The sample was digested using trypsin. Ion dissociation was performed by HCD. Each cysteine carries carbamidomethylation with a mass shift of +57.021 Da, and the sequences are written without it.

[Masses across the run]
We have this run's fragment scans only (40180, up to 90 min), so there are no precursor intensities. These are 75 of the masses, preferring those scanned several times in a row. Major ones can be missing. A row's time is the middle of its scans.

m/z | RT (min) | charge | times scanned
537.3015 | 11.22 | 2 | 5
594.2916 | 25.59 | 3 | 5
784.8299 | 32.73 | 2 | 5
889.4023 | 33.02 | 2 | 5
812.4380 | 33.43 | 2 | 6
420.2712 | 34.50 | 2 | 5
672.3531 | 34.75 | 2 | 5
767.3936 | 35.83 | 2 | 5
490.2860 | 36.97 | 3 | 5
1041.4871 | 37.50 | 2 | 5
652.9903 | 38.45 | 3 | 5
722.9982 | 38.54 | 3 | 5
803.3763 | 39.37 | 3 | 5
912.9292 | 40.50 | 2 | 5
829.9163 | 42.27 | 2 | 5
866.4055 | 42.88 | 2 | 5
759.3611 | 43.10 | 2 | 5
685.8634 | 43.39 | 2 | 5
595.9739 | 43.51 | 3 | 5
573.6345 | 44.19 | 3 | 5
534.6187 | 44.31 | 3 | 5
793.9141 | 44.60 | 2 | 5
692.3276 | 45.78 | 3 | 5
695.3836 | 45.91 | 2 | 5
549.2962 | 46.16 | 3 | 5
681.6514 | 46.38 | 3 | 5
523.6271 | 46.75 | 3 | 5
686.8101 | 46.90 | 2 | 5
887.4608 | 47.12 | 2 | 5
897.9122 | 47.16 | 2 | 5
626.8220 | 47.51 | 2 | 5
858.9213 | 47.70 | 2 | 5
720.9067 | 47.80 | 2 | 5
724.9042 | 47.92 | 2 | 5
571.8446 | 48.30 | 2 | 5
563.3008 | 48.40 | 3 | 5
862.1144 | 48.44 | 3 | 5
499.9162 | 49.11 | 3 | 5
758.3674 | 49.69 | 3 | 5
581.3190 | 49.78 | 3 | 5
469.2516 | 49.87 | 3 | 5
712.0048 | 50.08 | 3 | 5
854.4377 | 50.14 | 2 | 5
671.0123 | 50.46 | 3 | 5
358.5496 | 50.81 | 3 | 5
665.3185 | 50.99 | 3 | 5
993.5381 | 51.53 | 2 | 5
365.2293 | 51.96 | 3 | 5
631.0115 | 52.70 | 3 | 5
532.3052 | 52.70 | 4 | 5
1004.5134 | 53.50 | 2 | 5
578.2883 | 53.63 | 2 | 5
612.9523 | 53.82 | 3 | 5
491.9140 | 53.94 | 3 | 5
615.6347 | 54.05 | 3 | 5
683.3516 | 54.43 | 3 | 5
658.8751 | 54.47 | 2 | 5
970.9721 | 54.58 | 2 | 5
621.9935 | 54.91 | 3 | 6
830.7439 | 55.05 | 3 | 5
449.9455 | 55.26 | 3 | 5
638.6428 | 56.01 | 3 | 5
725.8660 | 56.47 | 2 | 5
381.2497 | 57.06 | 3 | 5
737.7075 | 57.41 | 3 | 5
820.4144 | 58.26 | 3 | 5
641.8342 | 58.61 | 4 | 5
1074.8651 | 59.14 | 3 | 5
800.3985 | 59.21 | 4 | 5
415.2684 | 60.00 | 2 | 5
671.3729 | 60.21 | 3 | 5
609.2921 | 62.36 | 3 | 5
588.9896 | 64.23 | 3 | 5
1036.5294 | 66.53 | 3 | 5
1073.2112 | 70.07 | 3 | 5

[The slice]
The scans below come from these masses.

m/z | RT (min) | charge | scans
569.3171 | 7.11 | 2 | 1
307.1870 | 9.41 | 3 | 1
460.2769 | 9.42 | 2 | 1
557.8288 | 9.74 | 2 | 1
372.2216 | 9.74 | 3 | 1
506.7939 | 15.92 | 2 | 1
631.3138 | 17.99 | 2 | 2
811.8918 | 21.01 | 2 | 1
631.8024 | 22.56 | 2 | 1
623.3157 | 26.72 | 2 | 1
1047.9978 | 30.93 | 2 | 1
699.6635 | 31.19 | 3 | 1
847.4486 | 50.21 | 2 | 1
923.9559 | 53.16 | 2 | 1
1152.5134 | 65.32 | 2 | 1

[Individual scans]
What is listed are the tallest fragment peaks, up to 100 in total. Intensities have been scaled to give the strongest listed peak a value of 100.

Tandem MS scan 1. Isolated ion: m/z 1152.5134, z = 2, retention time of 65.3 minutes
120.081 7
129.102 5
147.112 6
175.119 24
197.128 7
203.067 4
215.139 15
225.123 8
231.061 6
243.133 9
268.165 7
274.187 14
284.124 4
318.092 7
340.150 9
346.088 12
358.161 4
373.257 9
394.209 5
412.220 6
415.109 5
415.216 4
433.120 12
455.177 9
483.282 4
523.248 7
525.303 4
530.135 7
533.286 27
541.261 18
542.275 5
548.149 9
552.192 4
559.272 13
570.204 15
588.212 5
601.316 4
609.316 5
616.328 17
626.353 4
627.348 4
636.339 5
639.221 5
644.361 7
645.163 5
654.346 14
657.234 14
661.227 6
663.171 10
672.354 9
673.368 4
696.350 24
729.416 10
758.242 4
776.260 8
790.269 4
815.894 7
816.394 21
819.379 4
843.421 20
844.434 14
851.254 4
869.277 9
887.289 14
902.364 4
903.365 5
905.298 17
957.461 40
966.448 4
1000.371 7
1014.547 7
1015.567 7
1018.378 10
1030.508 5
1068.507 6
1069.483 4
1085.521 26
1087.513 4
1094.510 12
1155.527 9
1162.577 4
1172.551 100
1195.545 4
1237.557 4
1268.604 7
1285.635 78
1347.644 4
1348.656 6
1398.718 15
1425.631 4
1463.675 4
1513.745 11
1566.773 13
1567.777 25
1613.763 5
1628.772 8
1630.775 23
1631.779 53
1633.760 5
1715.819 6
Peak identities: Imm-F 120.081, y1 175.119, int. DS 203.067, a2 215.139, b2-H2O 225.123, int. DD 231.061, b2 243.133, y2 274.187, int. DDS 318.092, b3-H2O 340.150, int. DDD 346.088, b3 358.161, y3 373.257, int. DDDS 433.120, b4-H2O 455.177, y4 533.286, b5-H2O 570.204, b5 588.212, b6-H2O 657.234, y5 696.350, b7 790.269, y6 843.421, b8-H2O 887.289, b8 905.298, y7 957.461, b9-H2O 1000.371, b9 1018.378, y8 1085.521, y9-NH3 1155.527, y9 1172.551, y10-NH3 1268.604, y10 1285.635, y11 1398.718, y12 1513.745, y13 1628.772, y14 1715.819
Peptide: ELDDDSDDILSQNFYCVVR as its M+1 isotope
Match confidence: almost certain
Close rivals: none

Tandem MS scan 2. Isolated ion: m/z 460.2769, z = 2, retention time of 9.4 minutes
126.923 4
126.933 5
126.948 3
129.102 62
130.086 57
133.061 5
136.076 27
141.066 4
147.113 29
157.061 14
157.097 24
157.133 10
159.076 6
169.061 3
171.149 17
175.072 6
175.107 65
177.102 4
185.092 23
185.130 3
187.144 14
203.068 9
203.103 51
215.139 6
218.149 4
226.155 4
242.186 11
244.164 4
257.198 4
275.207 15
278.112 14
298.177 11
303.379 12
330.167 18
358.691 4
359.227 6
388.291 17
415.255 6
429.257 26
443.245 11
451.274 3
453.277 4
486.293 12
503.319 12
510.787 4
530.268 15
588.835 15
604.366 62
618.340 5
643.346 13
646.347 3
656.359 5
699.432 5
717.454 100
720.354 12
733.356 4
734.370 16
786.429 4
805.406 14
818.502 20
Peak identities: y1-H2O 129.102, y1-NH3 130.086, y1 147.113, a2 175.107, b2-H2O 185.092, int. TL-CO 187.144, b2 203.103, int. TL 215.139, int. LK 242.186, y2-H2O 257.198, y2 275.207, b3-H2O 298.177, int. LTD 330.167, y6²⁺ 359.227, y3 388.291, precursor-H2O²⁺ 451.274, y4-NH3 486.293, y4 503.319, y5 604.366, y6-H2O 699.432, y6 717.454, y7 818.502
Peptide: TTLTDLKK
Match confidence: almost certain
Close rivals: none

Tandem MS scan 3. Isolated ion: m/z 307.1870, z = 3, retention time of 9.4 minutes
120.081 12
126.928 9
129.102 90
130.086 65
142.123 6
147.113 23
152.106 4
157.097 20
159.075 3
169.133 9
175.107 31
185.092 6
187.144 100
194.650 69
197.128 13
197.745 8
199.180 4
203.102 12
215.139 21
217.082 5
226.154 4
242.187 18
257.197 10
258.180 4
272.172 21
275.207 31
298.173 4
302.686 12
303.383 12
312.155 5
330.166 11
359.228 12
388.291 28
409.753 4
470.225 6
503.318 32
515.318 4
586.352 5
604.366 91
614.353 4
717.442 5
The same neutral mass as scan 2, in a different charge state and at about the same time. Recurring here: that scan's b2, y1, y2, y3, y4, y5 and y6²⁺.
Peak identities: y1-H2O 129.102, y1-NH3 130.086, y1 147.113, a2 175.107, b2-H2O 185.092, int. TL-CO 187.144, y3²⁺ 194.650, int. TL-H2O 197.128, b2 203.102, int. TL 215.139, int. TD 217.082, int. LK 242.187, y2-H2O 257.197, y2-NH3 258.180, y2 275.207, b3-H2O 298.173, y5²⁺ 302.686, int. LTD-H2O 312.155, int. LTD 330.166, y6²⁺ 359.228, y3 388.291, y7²⁺ 409.753, y4 503.318, y5-H2O 586.352, y5 604.366
Peptide: TTLTDLKK
Match confidence: almost certain
Close rivals: none

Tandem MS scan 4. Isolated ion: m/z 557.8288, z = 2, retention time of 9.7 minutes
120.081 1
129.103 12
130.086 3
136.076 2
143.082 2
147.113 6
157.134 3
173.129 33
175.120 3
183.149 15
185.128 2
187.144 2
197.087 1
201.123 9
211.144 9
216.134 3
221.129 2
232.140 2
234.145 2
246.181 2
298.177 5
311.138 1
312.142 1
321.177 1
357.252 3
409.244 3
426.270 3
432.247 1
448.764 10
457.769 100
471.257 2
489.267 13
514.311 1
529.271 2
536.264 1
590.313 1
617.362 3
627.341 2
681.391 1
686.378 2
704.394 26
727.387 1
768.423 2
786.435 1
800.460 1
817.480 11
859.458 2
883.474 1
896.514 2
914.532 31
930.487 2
Peak identities: y1-H2O 129.103, y1-NH3 130.086, y1 147.113, a2 173.129, int. LP-CO 183.149, b2 201.123, int. LP 211.144, y2-H2O 216.134, y2 234.145, b3 298.177, y3 321.177, y8²⁺ 409.244, int. PLSK 426.270, y9-H2O²⁺ 448.764, y9²⁺ 457.769, y5-H2O 471.257, y5 489.267, y10²⁺ 514.311, y6 617.362, y7-H2O 686.378, y7 704.394, y8 817.480, y9-H2O 896.514, y9 914.532
Peptide: SLPLSKPASSK
Match confidence: almost certain
Close rivals: none

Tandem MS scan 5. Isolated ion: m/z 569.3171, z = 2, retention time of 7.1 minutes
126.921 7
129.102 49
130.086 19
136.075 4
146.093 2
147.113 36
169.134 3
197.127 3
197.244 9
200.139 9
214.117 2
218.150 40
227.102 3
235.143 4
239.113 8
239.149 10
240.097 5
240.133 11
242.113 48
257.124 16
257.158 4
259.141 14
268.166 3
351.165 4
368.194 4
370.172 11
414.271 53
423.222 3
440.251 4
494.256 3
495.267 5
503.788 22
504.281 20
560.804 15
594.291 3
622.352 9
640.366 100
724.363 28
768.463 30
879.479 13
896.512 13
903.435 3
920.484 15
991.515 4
Peak identities: y1-H2O 129.102, y1-NH3 130.086, y1 147.113, int. PV-CO 169.134, int. PV 197.127, y2-H2O 200.139, a2 214.117, y2 218.150, int. PE 227.102, b2 242.113, int. QQ 257.124, int. PVA 268.166, b3 370.172, y4 414.271, int. PEPV 423.222, y8-NH3²⁺ 440.251, y9-H2O²⁺ 503.788, y9-NH3²⁺ 504.281, precursor-NH3²⁺ 560.804, y6-H2O 622.352, y6 640.366, b6 724.363, y7 768.463, y8 896.512, b8 920.484, b9 991.515
Peptide: [+42.0106]-AQQKPEPVAK
Match confidence: almost certain
Close rivals: none

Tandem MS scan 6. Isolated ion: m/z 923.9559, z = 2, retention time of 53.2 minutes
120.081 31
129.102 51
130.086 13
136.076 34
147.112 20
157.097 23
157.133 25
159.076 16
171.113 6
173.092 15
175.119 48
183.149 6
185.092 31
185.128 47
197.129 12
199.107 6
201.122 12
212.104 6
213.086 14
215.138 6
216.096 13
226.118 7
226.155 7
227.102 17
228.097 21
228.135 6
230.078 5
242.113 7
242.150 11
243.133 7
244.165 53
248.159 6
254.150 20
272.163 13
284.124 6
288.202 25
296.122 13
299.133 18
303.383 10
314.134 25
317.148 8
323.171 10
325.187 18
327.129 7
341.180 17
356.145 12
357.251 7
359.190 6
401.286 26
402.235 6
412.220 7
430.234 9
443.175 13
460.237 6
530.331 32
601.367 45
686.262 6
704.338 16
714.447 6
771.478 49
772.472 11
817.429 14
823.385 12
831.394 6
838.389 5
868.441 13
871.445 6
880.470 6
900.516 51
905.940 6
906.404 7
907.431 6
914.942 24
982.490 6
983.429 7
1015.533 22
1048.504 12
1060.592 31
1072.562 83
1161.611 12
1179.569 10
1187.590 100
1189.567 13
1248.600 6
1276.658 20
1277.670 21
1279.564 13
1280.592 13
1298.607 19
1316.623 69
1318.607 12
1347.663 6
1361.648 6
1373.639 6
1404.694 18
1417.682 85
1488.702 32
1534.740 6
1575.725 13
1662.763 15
Peak identities: a2 157.133, int. AS 159.076, int. GL 171.113, int. AT 173.092, y1 175.119, b2 185.128, int. EI-CO 215.138, int. GLA 242.150, int. EI 243.133, a3 244.165, b3-H2O 254.150, b3 272.163, y2 288.202, int. ASSA 317.148, b4-H2O 341.180, b4 359.190, y3 401.286, a5 402.235, b5-H2O 412.220, b5 430.234, y4 530.331, y5 601.367, y6 714.447, y7 771.478, y16-NH3²⁺ 823.385, y8 900.516, precursor-H2O²⁺ 914.942, y9 1015.533, y10 1072.562, y11 1187.590, y12-H2O 1298.607, y12 1316.623, y13 1417.682, y14 1488.702, y15 1575.725, y16 1662.763
Peptide: LASSATEDGDEGLAEILR
Match confidence: almost certain
Close rivals: none

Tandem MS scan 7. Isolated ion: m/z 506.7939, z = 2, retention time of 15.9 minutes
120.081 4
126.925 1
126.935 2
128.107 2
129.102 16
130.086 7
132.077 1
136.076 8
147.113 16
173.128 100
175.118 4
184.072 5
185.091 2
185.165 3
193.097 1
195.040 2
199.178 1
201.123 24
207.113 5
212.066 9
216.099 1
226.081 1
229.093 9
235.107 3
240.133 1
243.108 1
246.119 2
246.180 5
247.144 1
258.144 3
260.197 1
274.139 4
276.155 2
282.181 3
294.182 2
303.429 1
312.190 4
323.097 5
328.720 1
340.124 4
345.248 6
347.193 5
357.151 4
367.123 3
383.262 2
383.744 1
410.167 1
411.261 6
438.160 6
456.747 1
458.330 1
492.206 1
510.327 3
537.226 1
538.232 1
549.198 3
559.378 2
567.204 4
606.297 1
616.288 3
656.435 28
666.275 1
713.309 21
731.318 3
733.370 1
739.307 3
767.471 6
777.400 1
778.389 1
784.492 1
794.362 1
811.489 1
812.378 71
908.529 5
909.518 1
Peak identities: y1-H2O 129.102, y1-NH3 130.086, y1 147.113, b2-NH3 212.066, b2 229.093, y2 246.180, int. PTI-H2O 294.182, int. PTI 312.190, y6²⁺ 328.720, b3-NH3 340.124, y3 345.248, b3 357.151, y7-H2O²⁺ 383.744, int. PTIV 411.261, y4 458.330, int. PTIVV 510.327, b5-NH3 538.232, y5 559.378, y6 656.435, y7-NH3 767.471, y7 784.492
Peptide: NNQPTIVVK
Match confidence: almost certain
Close rivals: none

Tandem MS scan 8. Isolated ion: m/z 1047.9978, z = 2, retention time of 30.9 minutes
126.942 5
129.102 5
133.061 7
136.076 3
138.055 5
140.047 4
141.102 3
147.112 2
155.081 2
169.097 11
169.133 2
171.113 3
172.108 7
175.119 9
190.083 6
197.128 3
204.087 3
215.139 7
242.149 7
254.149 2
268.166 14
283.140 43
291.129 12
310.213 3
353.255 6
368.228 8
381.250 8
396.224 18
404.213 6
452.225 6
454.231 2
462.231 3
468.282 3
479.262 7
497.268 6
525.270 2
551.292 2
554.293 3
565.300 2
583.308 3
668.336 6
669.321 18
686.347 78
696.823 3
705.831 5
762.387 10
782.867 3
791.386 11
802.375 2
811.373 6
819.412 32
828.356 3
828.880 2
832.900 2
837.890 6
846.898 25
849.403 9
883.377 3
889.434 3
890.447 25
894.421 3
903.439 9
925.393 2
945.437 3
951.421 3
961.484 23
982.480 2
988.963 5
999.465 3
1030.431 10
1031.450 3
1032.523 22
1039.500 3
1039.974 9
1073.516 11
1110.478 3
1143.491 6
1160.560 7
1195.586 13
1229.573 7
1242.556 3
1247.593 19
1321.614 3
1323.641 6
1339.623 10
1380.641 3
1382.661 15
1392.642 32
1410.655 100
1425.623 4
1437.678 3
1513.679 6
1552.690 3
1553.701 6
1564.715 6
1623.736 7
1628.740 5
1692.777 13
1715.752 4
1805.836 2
Peak identities: Imm-Y 136.076, b2 171.113, y1 175.119, b3 242.149, y3 452.225, b5-H2O 454.231, b6-H2O 525.270, y4 551.292, y6 762.387, y7-NH3 802.375, y7 819.412, b9-NH3 883.377, y8 890.447, y9 961.484, y10 1032.523, y11 1195.586, y12 1323.641, y13 1437.678, y15 1623.736
Peptide: GIATEADNQYAAAGPNVNYR
Match confidence: almost certain
Close rivals: none

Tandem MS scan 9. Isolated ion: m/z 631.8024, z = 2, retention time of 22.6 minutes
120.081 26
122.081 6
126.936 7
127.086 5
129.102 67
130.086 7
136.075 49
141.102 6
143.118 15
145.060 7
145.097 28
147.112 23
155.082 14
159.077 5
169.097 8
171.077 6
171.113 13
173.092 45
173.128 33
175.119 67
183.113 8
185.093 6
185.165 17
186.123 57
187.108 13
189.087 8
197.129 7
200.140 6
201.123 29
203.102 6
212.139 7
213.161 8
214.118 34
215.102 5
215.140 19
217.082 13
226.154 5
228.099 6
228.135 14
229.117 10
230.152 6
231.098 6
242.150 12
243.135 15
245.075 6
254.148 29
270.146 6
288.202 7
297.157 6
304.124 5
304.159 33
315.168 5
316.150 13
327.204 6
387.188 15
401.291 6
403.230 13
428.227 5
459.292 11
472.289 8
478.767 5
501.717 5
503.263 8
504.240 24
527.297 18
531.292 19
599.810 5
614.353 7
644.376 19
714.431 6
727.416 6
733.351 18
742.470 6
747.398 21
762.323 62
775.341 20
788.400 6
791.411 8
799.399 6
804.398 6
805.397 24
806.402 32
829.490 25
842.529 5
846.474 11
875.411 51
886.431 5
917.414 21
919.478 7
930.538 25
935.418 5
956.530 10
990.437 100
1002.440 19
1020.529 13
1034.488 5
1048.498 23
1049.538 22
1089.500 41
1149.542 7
Peak identities: y1 175.119, a2 201.123, b2 229.117, y2 304.159, a3 316.150, y3 403.230, y4 531.292, precursor-CH4SO²⁺ 599.810, y5 644.376, y6-CH4SO 727.416, y6 791.411, y7 919.478, y8 1034.488, y9 1149.542
Peptide: LN[+0.9840]DQM[+15.9949]IQVER
Match confidence: highly likely
Close rivals: none

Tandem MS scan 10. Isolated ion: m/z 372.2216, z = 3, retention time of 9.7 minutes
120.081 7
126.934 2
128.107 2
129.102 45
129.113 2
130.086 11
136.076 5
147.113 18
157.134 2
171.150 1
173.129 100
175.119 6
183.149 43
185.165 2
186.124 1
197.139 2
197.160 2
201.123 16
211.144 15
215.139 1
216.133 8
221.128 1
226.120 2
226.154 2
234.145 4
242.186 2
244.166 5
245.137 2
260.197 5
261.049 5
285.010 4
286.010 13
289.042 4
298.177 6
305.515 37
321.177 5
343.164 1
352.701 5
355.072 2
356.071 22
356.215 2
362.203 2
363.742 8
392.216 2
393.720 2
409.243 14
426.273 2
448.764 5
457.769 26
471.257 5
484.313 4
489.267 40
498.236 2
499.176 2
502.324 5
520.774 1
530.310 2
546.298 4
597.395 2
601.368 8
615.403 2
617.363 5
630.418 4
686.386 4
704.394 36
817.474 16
The same neutral mass as scan 4, in a different charge state and at about the same time. Shared peaks include that scan's y2, y3, y5, y6, y7, y8, y8²⁺ and y9²⁺.
Peak identities: y1-H2O 129.102, y1-NH3 130.086, y1 147.113, a2 173.129, int. LP-CO 183.149, b2 201.123, int. LP 211.144, y2-H2O 216.133, int. KP 226.154, y2 234.145, y5²⁺ 245.137, b3 298.177, y9³⁺ 305.515, y3 321.177, int. PASS 343.164, y7²⁺ 352.701, y4 392.216, y8²⁺ 409.243, int. PLSK 426.273, y9-H2O²⁺ 448.764, y9²⁺ 457.769, y5-H2O 471.257, y5 489.267, y6 617.363, y7-H2O 686.386, y7 704.394, y8 817.474
Peptide: SLPLSKPASSK
Match confidence: almost certain
Close rivals: none

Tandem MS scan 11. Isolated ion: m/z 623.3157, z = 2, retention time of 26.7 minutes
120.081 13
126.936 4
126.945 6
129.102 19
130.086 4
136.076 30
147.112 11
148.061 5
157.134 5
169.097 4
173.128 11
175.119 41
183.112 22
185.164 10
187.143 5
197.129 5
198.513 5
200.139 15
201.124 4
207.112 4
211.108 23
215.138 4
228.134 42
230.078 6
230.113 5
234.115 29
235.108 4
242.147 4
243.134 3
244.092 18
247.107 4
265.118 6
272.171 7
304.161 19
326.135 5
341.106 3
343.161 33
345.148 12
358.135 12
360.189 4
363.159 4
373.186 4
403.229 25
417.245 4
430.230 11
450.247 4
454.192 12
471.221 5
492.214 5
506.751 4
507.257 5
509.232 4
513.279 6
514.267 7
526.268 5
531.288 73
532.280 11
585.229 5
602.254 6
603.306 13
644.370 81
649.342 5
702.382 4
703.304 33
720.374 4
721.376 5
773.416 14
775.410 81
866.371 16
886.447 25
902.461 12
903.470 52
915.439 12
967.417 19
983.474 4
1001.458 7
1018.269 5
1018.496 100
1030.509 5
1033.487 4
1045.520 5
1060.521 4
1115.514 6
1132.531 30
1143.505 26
Against scan 9, this peptide measures about 16.97 Da lighter. The peaks in common include that scan's y1, y2, y3, y4 and y5.
Peak identities: y1 175.119, a2 200.139, b2-NH3 211.108, b2 228.134, int. ND 230.078, int. IQ 242.147, int. DQ 244.092, y2 304.161, b3-NH3 326.135, b3 343.161, int. NDQ 358.135, y3 403.229, b4-NH3 454.192, b4 471.221, y4-H2O 513.279, y4 531.288, b5-NH3 585.229, b5 602.254, y5 644.370, y6 775.410, y7-NH3 886.447, y7 903.470, y8 1018.496, y9-NH3 1115.514, y9 1132.531
Peptide: LNDQMIQVER
Match confidence: almost certain
Close rivals: none

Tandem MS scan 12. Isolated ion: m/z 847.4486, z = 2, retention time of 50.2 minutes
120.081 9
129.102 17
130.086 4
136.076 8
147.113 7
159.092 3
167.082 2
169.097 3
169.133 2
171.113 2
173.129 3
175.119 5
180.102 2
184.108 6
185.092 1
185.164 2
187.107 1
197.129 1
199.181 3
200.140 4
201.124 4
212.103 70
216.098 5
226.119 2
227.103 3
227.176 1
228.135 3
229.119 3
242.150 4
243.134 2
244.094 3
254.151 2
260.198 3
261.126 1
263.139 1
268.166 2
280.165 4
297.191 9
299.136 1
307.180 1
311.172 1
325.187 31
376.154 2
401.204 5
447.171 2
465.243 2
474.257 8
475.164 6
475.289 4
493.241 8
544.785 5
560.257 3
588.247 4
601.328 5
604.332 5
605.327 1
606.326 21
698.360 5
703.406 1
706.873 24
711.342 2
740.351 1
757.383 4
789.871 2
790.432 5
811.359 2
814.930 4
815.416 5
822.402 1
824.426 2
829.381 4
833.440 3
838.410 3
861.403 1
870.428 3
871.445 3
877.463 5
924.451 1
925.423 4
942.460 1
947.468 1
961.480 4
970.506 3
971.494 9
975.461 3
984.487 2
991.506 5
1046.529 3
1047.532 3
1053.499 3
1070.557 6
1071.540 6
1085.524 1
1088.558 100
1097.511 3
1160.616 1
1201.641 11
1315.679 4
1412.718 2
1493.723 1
Peak identities: y1-H2O 129.102, y1-NH3 130.086, y1 147.113, int. SV-H2O 169.097, int. VP-CO 169.133, int. AV 171.113, int. PN-CO 184.108, int. SV 187.107, int. VP 197.129, int. NL-CO 200.140, int. VE-CO 201.124, int. PN 212.103, int. NT 216.098, int. NL 228.135, int. VE 229.119, int. EN 244.094, a3 254.151, y2 260.198, int. AVP 268.166, int. PNS 299.136, int. VPN 311.172, int. PNL 325.187, a5 465.243, y4 475.289, b5 493.241, y10²⁺ 544.785, y11²⁺ 601.328, y5 604.332, b6 606.326, y13-NH3²⁺ 698.360, y6 703.406, y13²⁺ 706.873, y7 790.432, y8 877.463, y9 991.506, y10-H2O 1070.557, y10-NH3 1071.540, y10 1088.558, y11 1201.641, y12 1315.679
Peptide: [-17.0265]-QAVPNLPNSSVENTLK
Match confidence: highly likely
Close rivals: none

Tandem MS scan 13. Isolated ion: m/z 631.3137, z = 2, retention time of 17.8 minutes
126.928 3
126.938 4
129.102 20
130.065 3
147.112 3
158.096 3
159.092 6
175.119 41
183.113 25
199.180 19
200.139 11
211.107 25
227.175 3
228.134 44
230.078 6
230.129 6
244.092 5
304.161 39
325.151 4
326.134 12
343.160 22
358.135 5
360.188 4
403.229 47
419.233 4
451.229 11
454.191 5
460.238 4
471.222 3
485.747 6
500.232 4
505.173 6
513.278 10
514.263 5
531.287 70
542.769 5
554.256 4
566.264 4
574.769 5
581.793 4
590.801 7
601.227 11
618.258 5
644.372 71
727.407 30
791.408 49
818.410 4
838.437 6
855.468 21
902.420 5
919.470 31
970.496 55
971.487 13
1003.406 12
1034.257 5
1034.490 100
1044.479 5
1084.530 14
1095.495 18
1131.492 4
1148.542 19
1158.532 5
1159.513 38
Compared with scan 9, the neutral mass is about 0.98 Da lighter. The peaks in common include scan 9's y1, y2, y3, y4, y5, y6, y7 and y8. Moved by the same mass: that scan's b2 to 228.134, y9 to 1148.542.
Peak identities: y1 175.119, a2 200.139, b2-NH3 211.107, b2 228.134, int. ND 230.078, int. DQ 244.092, y2 304.161, b3-H2O 325.151, b3-NH3 326.134, b3 343.160, int. NDQ 358.135, y3 403.229, y7-H2O²⁺ 451.229, b4-NH3 454.191, y7²⁺ 460.238, b4 471.222, int. NDQM[+15.9949] 505.173, y4-H2O 513.278, y4-NH3 514.263, y4 531.287, y9-CH4SO²⁺ 542.769, b5-CH4SO 554.256, y9-NH3²⁺ 566.264, y9²⁺ 574.769, b5-NH3 601.227, b5 618.258, y5 644.372, y6-CH4SO 727.407, y6 791.408, y7-CH4SO 855.468, y7 919.470, y8-CH4SO 970.496, y8 1034.490, y9-CH4SO 1084.530, y9 1148.542
Peptide: LNDQM[+15.9949]IQVER
Match confidence: almost certain
Close rivals: none

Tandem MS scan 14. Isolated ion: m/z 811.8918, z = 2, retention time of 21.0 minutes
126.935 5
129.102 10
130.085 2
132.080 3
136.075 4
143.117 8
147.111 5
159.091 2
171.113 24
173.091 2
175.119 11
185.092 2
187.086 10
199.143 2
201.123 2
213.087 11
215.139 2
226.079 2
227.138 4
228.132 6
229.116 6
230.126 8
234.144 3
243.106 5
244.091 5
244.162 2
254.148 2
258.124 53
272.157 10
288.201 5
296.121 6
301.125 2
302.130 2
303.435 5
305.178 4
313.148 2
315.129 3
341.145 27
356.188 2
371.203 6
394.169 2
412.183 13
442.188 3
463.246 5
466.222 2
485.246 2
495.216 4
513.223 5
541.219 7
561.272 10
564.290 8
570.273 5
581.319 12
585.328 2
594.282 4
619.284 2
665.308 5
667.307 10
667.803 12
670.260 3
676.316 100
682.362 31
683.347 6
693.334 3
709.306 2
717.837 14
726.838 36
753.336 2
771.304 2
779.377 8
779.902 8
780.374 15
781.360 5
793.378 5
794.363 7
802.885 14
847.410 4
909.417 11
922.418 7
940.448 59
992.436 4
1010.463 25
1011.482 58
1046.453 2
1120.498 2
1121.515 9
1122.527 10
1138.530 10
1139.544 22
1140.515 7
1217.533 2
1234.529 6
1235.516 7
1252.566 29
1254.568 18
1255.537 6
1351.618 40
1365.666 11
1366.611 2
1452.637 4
Peak identities: y1-H2O 129.102, y1-NH3 130.085, y1 147.111, Imm-W 159.091, a2 230.126, y2 234.144, b2 258.124, y3 305.178, int. INQ 356.188, b3 371.203, y5 463.246, b4 485.246, y6 564.290, y7-NH3 676.316, y7 693.334, y8 780.374, precursor-H2O²⁺ 802.885, y9 909.417, y10-H2O 992.436, y10 1010.463, y11-H2O 1120.498, y11-NH3 1121.515, y11-NH3 M+1 1122.527, y11 1138.530, b11 1217.533, y12-H2O 1234.529, y12-NH3 1235.516, y12 1252.566, y13 1365.666
Peptide: AWINQTESETGTASK
Match confidence: highly likely
Close rivals: none

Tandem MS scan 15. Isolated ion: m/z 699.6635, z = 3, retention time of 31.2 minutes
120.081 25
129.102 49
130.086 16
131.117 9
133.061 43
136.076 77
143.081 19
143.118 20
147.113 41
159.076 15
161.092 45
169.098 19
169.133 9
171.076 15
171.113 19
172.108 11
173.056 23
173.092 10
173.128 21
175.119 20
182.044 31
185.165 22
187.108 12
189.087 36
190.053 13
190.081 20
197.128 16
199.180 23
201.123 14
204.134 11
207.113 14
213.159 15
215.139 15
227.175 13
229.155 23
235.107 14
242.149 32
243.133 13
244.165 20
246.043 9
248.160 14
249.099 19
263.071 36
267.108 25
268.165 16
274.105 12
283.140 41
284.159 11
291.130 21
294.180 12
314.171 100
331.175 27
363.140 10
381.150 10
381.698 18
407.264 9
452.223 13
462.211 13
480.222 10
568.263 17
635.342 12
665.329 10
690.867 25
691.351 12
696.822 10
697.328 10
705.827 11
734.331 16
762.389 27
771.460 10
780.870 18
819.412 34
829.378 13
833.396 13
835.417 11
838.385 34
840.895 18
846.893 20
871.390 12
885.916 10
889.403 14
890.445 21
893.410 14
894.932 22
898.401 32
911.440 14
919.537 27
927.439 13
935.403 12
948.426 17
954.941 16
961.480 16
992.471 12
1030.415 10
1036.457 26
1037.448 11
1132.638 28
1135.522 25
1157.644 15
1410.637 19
Peak identities: Imm-Y 136.076, a2 143.118, b2 171.113, y1 175.119, b3 242.149, y6²⁺ 381.698, y3 452.223, y5 665.329, y6 762.389, y7 819.412, y8 890.445, y9 961.480
Peptide: GIATEADN[+0.9840]QYAAAGPNVNYR as its M+1 isotope
Match confidence: more likely than not
Close rivals: GIATEADNQ[+0.9840]YAAAGPNVNYR as its M+1 isotope [less likely]

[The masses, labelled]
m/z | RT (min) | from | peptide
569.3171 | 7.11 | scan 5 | [+42.0106]-AQQKPEPVAK
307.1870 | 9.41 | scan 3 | TTLTDLKK
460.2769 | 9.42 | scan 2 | TTLTDLKK
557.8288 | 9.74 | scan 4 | SLPLSKPASSK
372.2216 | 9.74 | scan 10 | SLPLSKPASSK
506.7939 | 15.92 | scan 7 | NNQPTIVVK
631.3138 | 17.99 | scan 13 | LNDQM[+15.9949]IQVER
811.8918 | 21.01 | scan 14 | AWINQTESETGTASK
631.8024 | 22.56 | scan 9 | LN[+0.9840]DQM[+15.9949]IQVER
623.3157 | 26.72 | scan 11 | LNDQMIQVER
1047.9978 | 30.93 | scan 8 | GIATEADNQYAAAGPNVNYR
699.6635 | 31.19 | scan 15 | GIATEADN[+0.9840]QYAAAGPNVNYR as its M+1 isotope (uncertain)
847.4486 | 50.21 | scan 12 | [-17.0265]-QAVPNLPNSSVENTLK
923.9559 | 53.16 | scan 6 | LASSATEDGDEGLAEILR
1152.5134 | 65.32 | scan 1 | ELDDDSDDILSQNFYCVVR as its M+1 isotope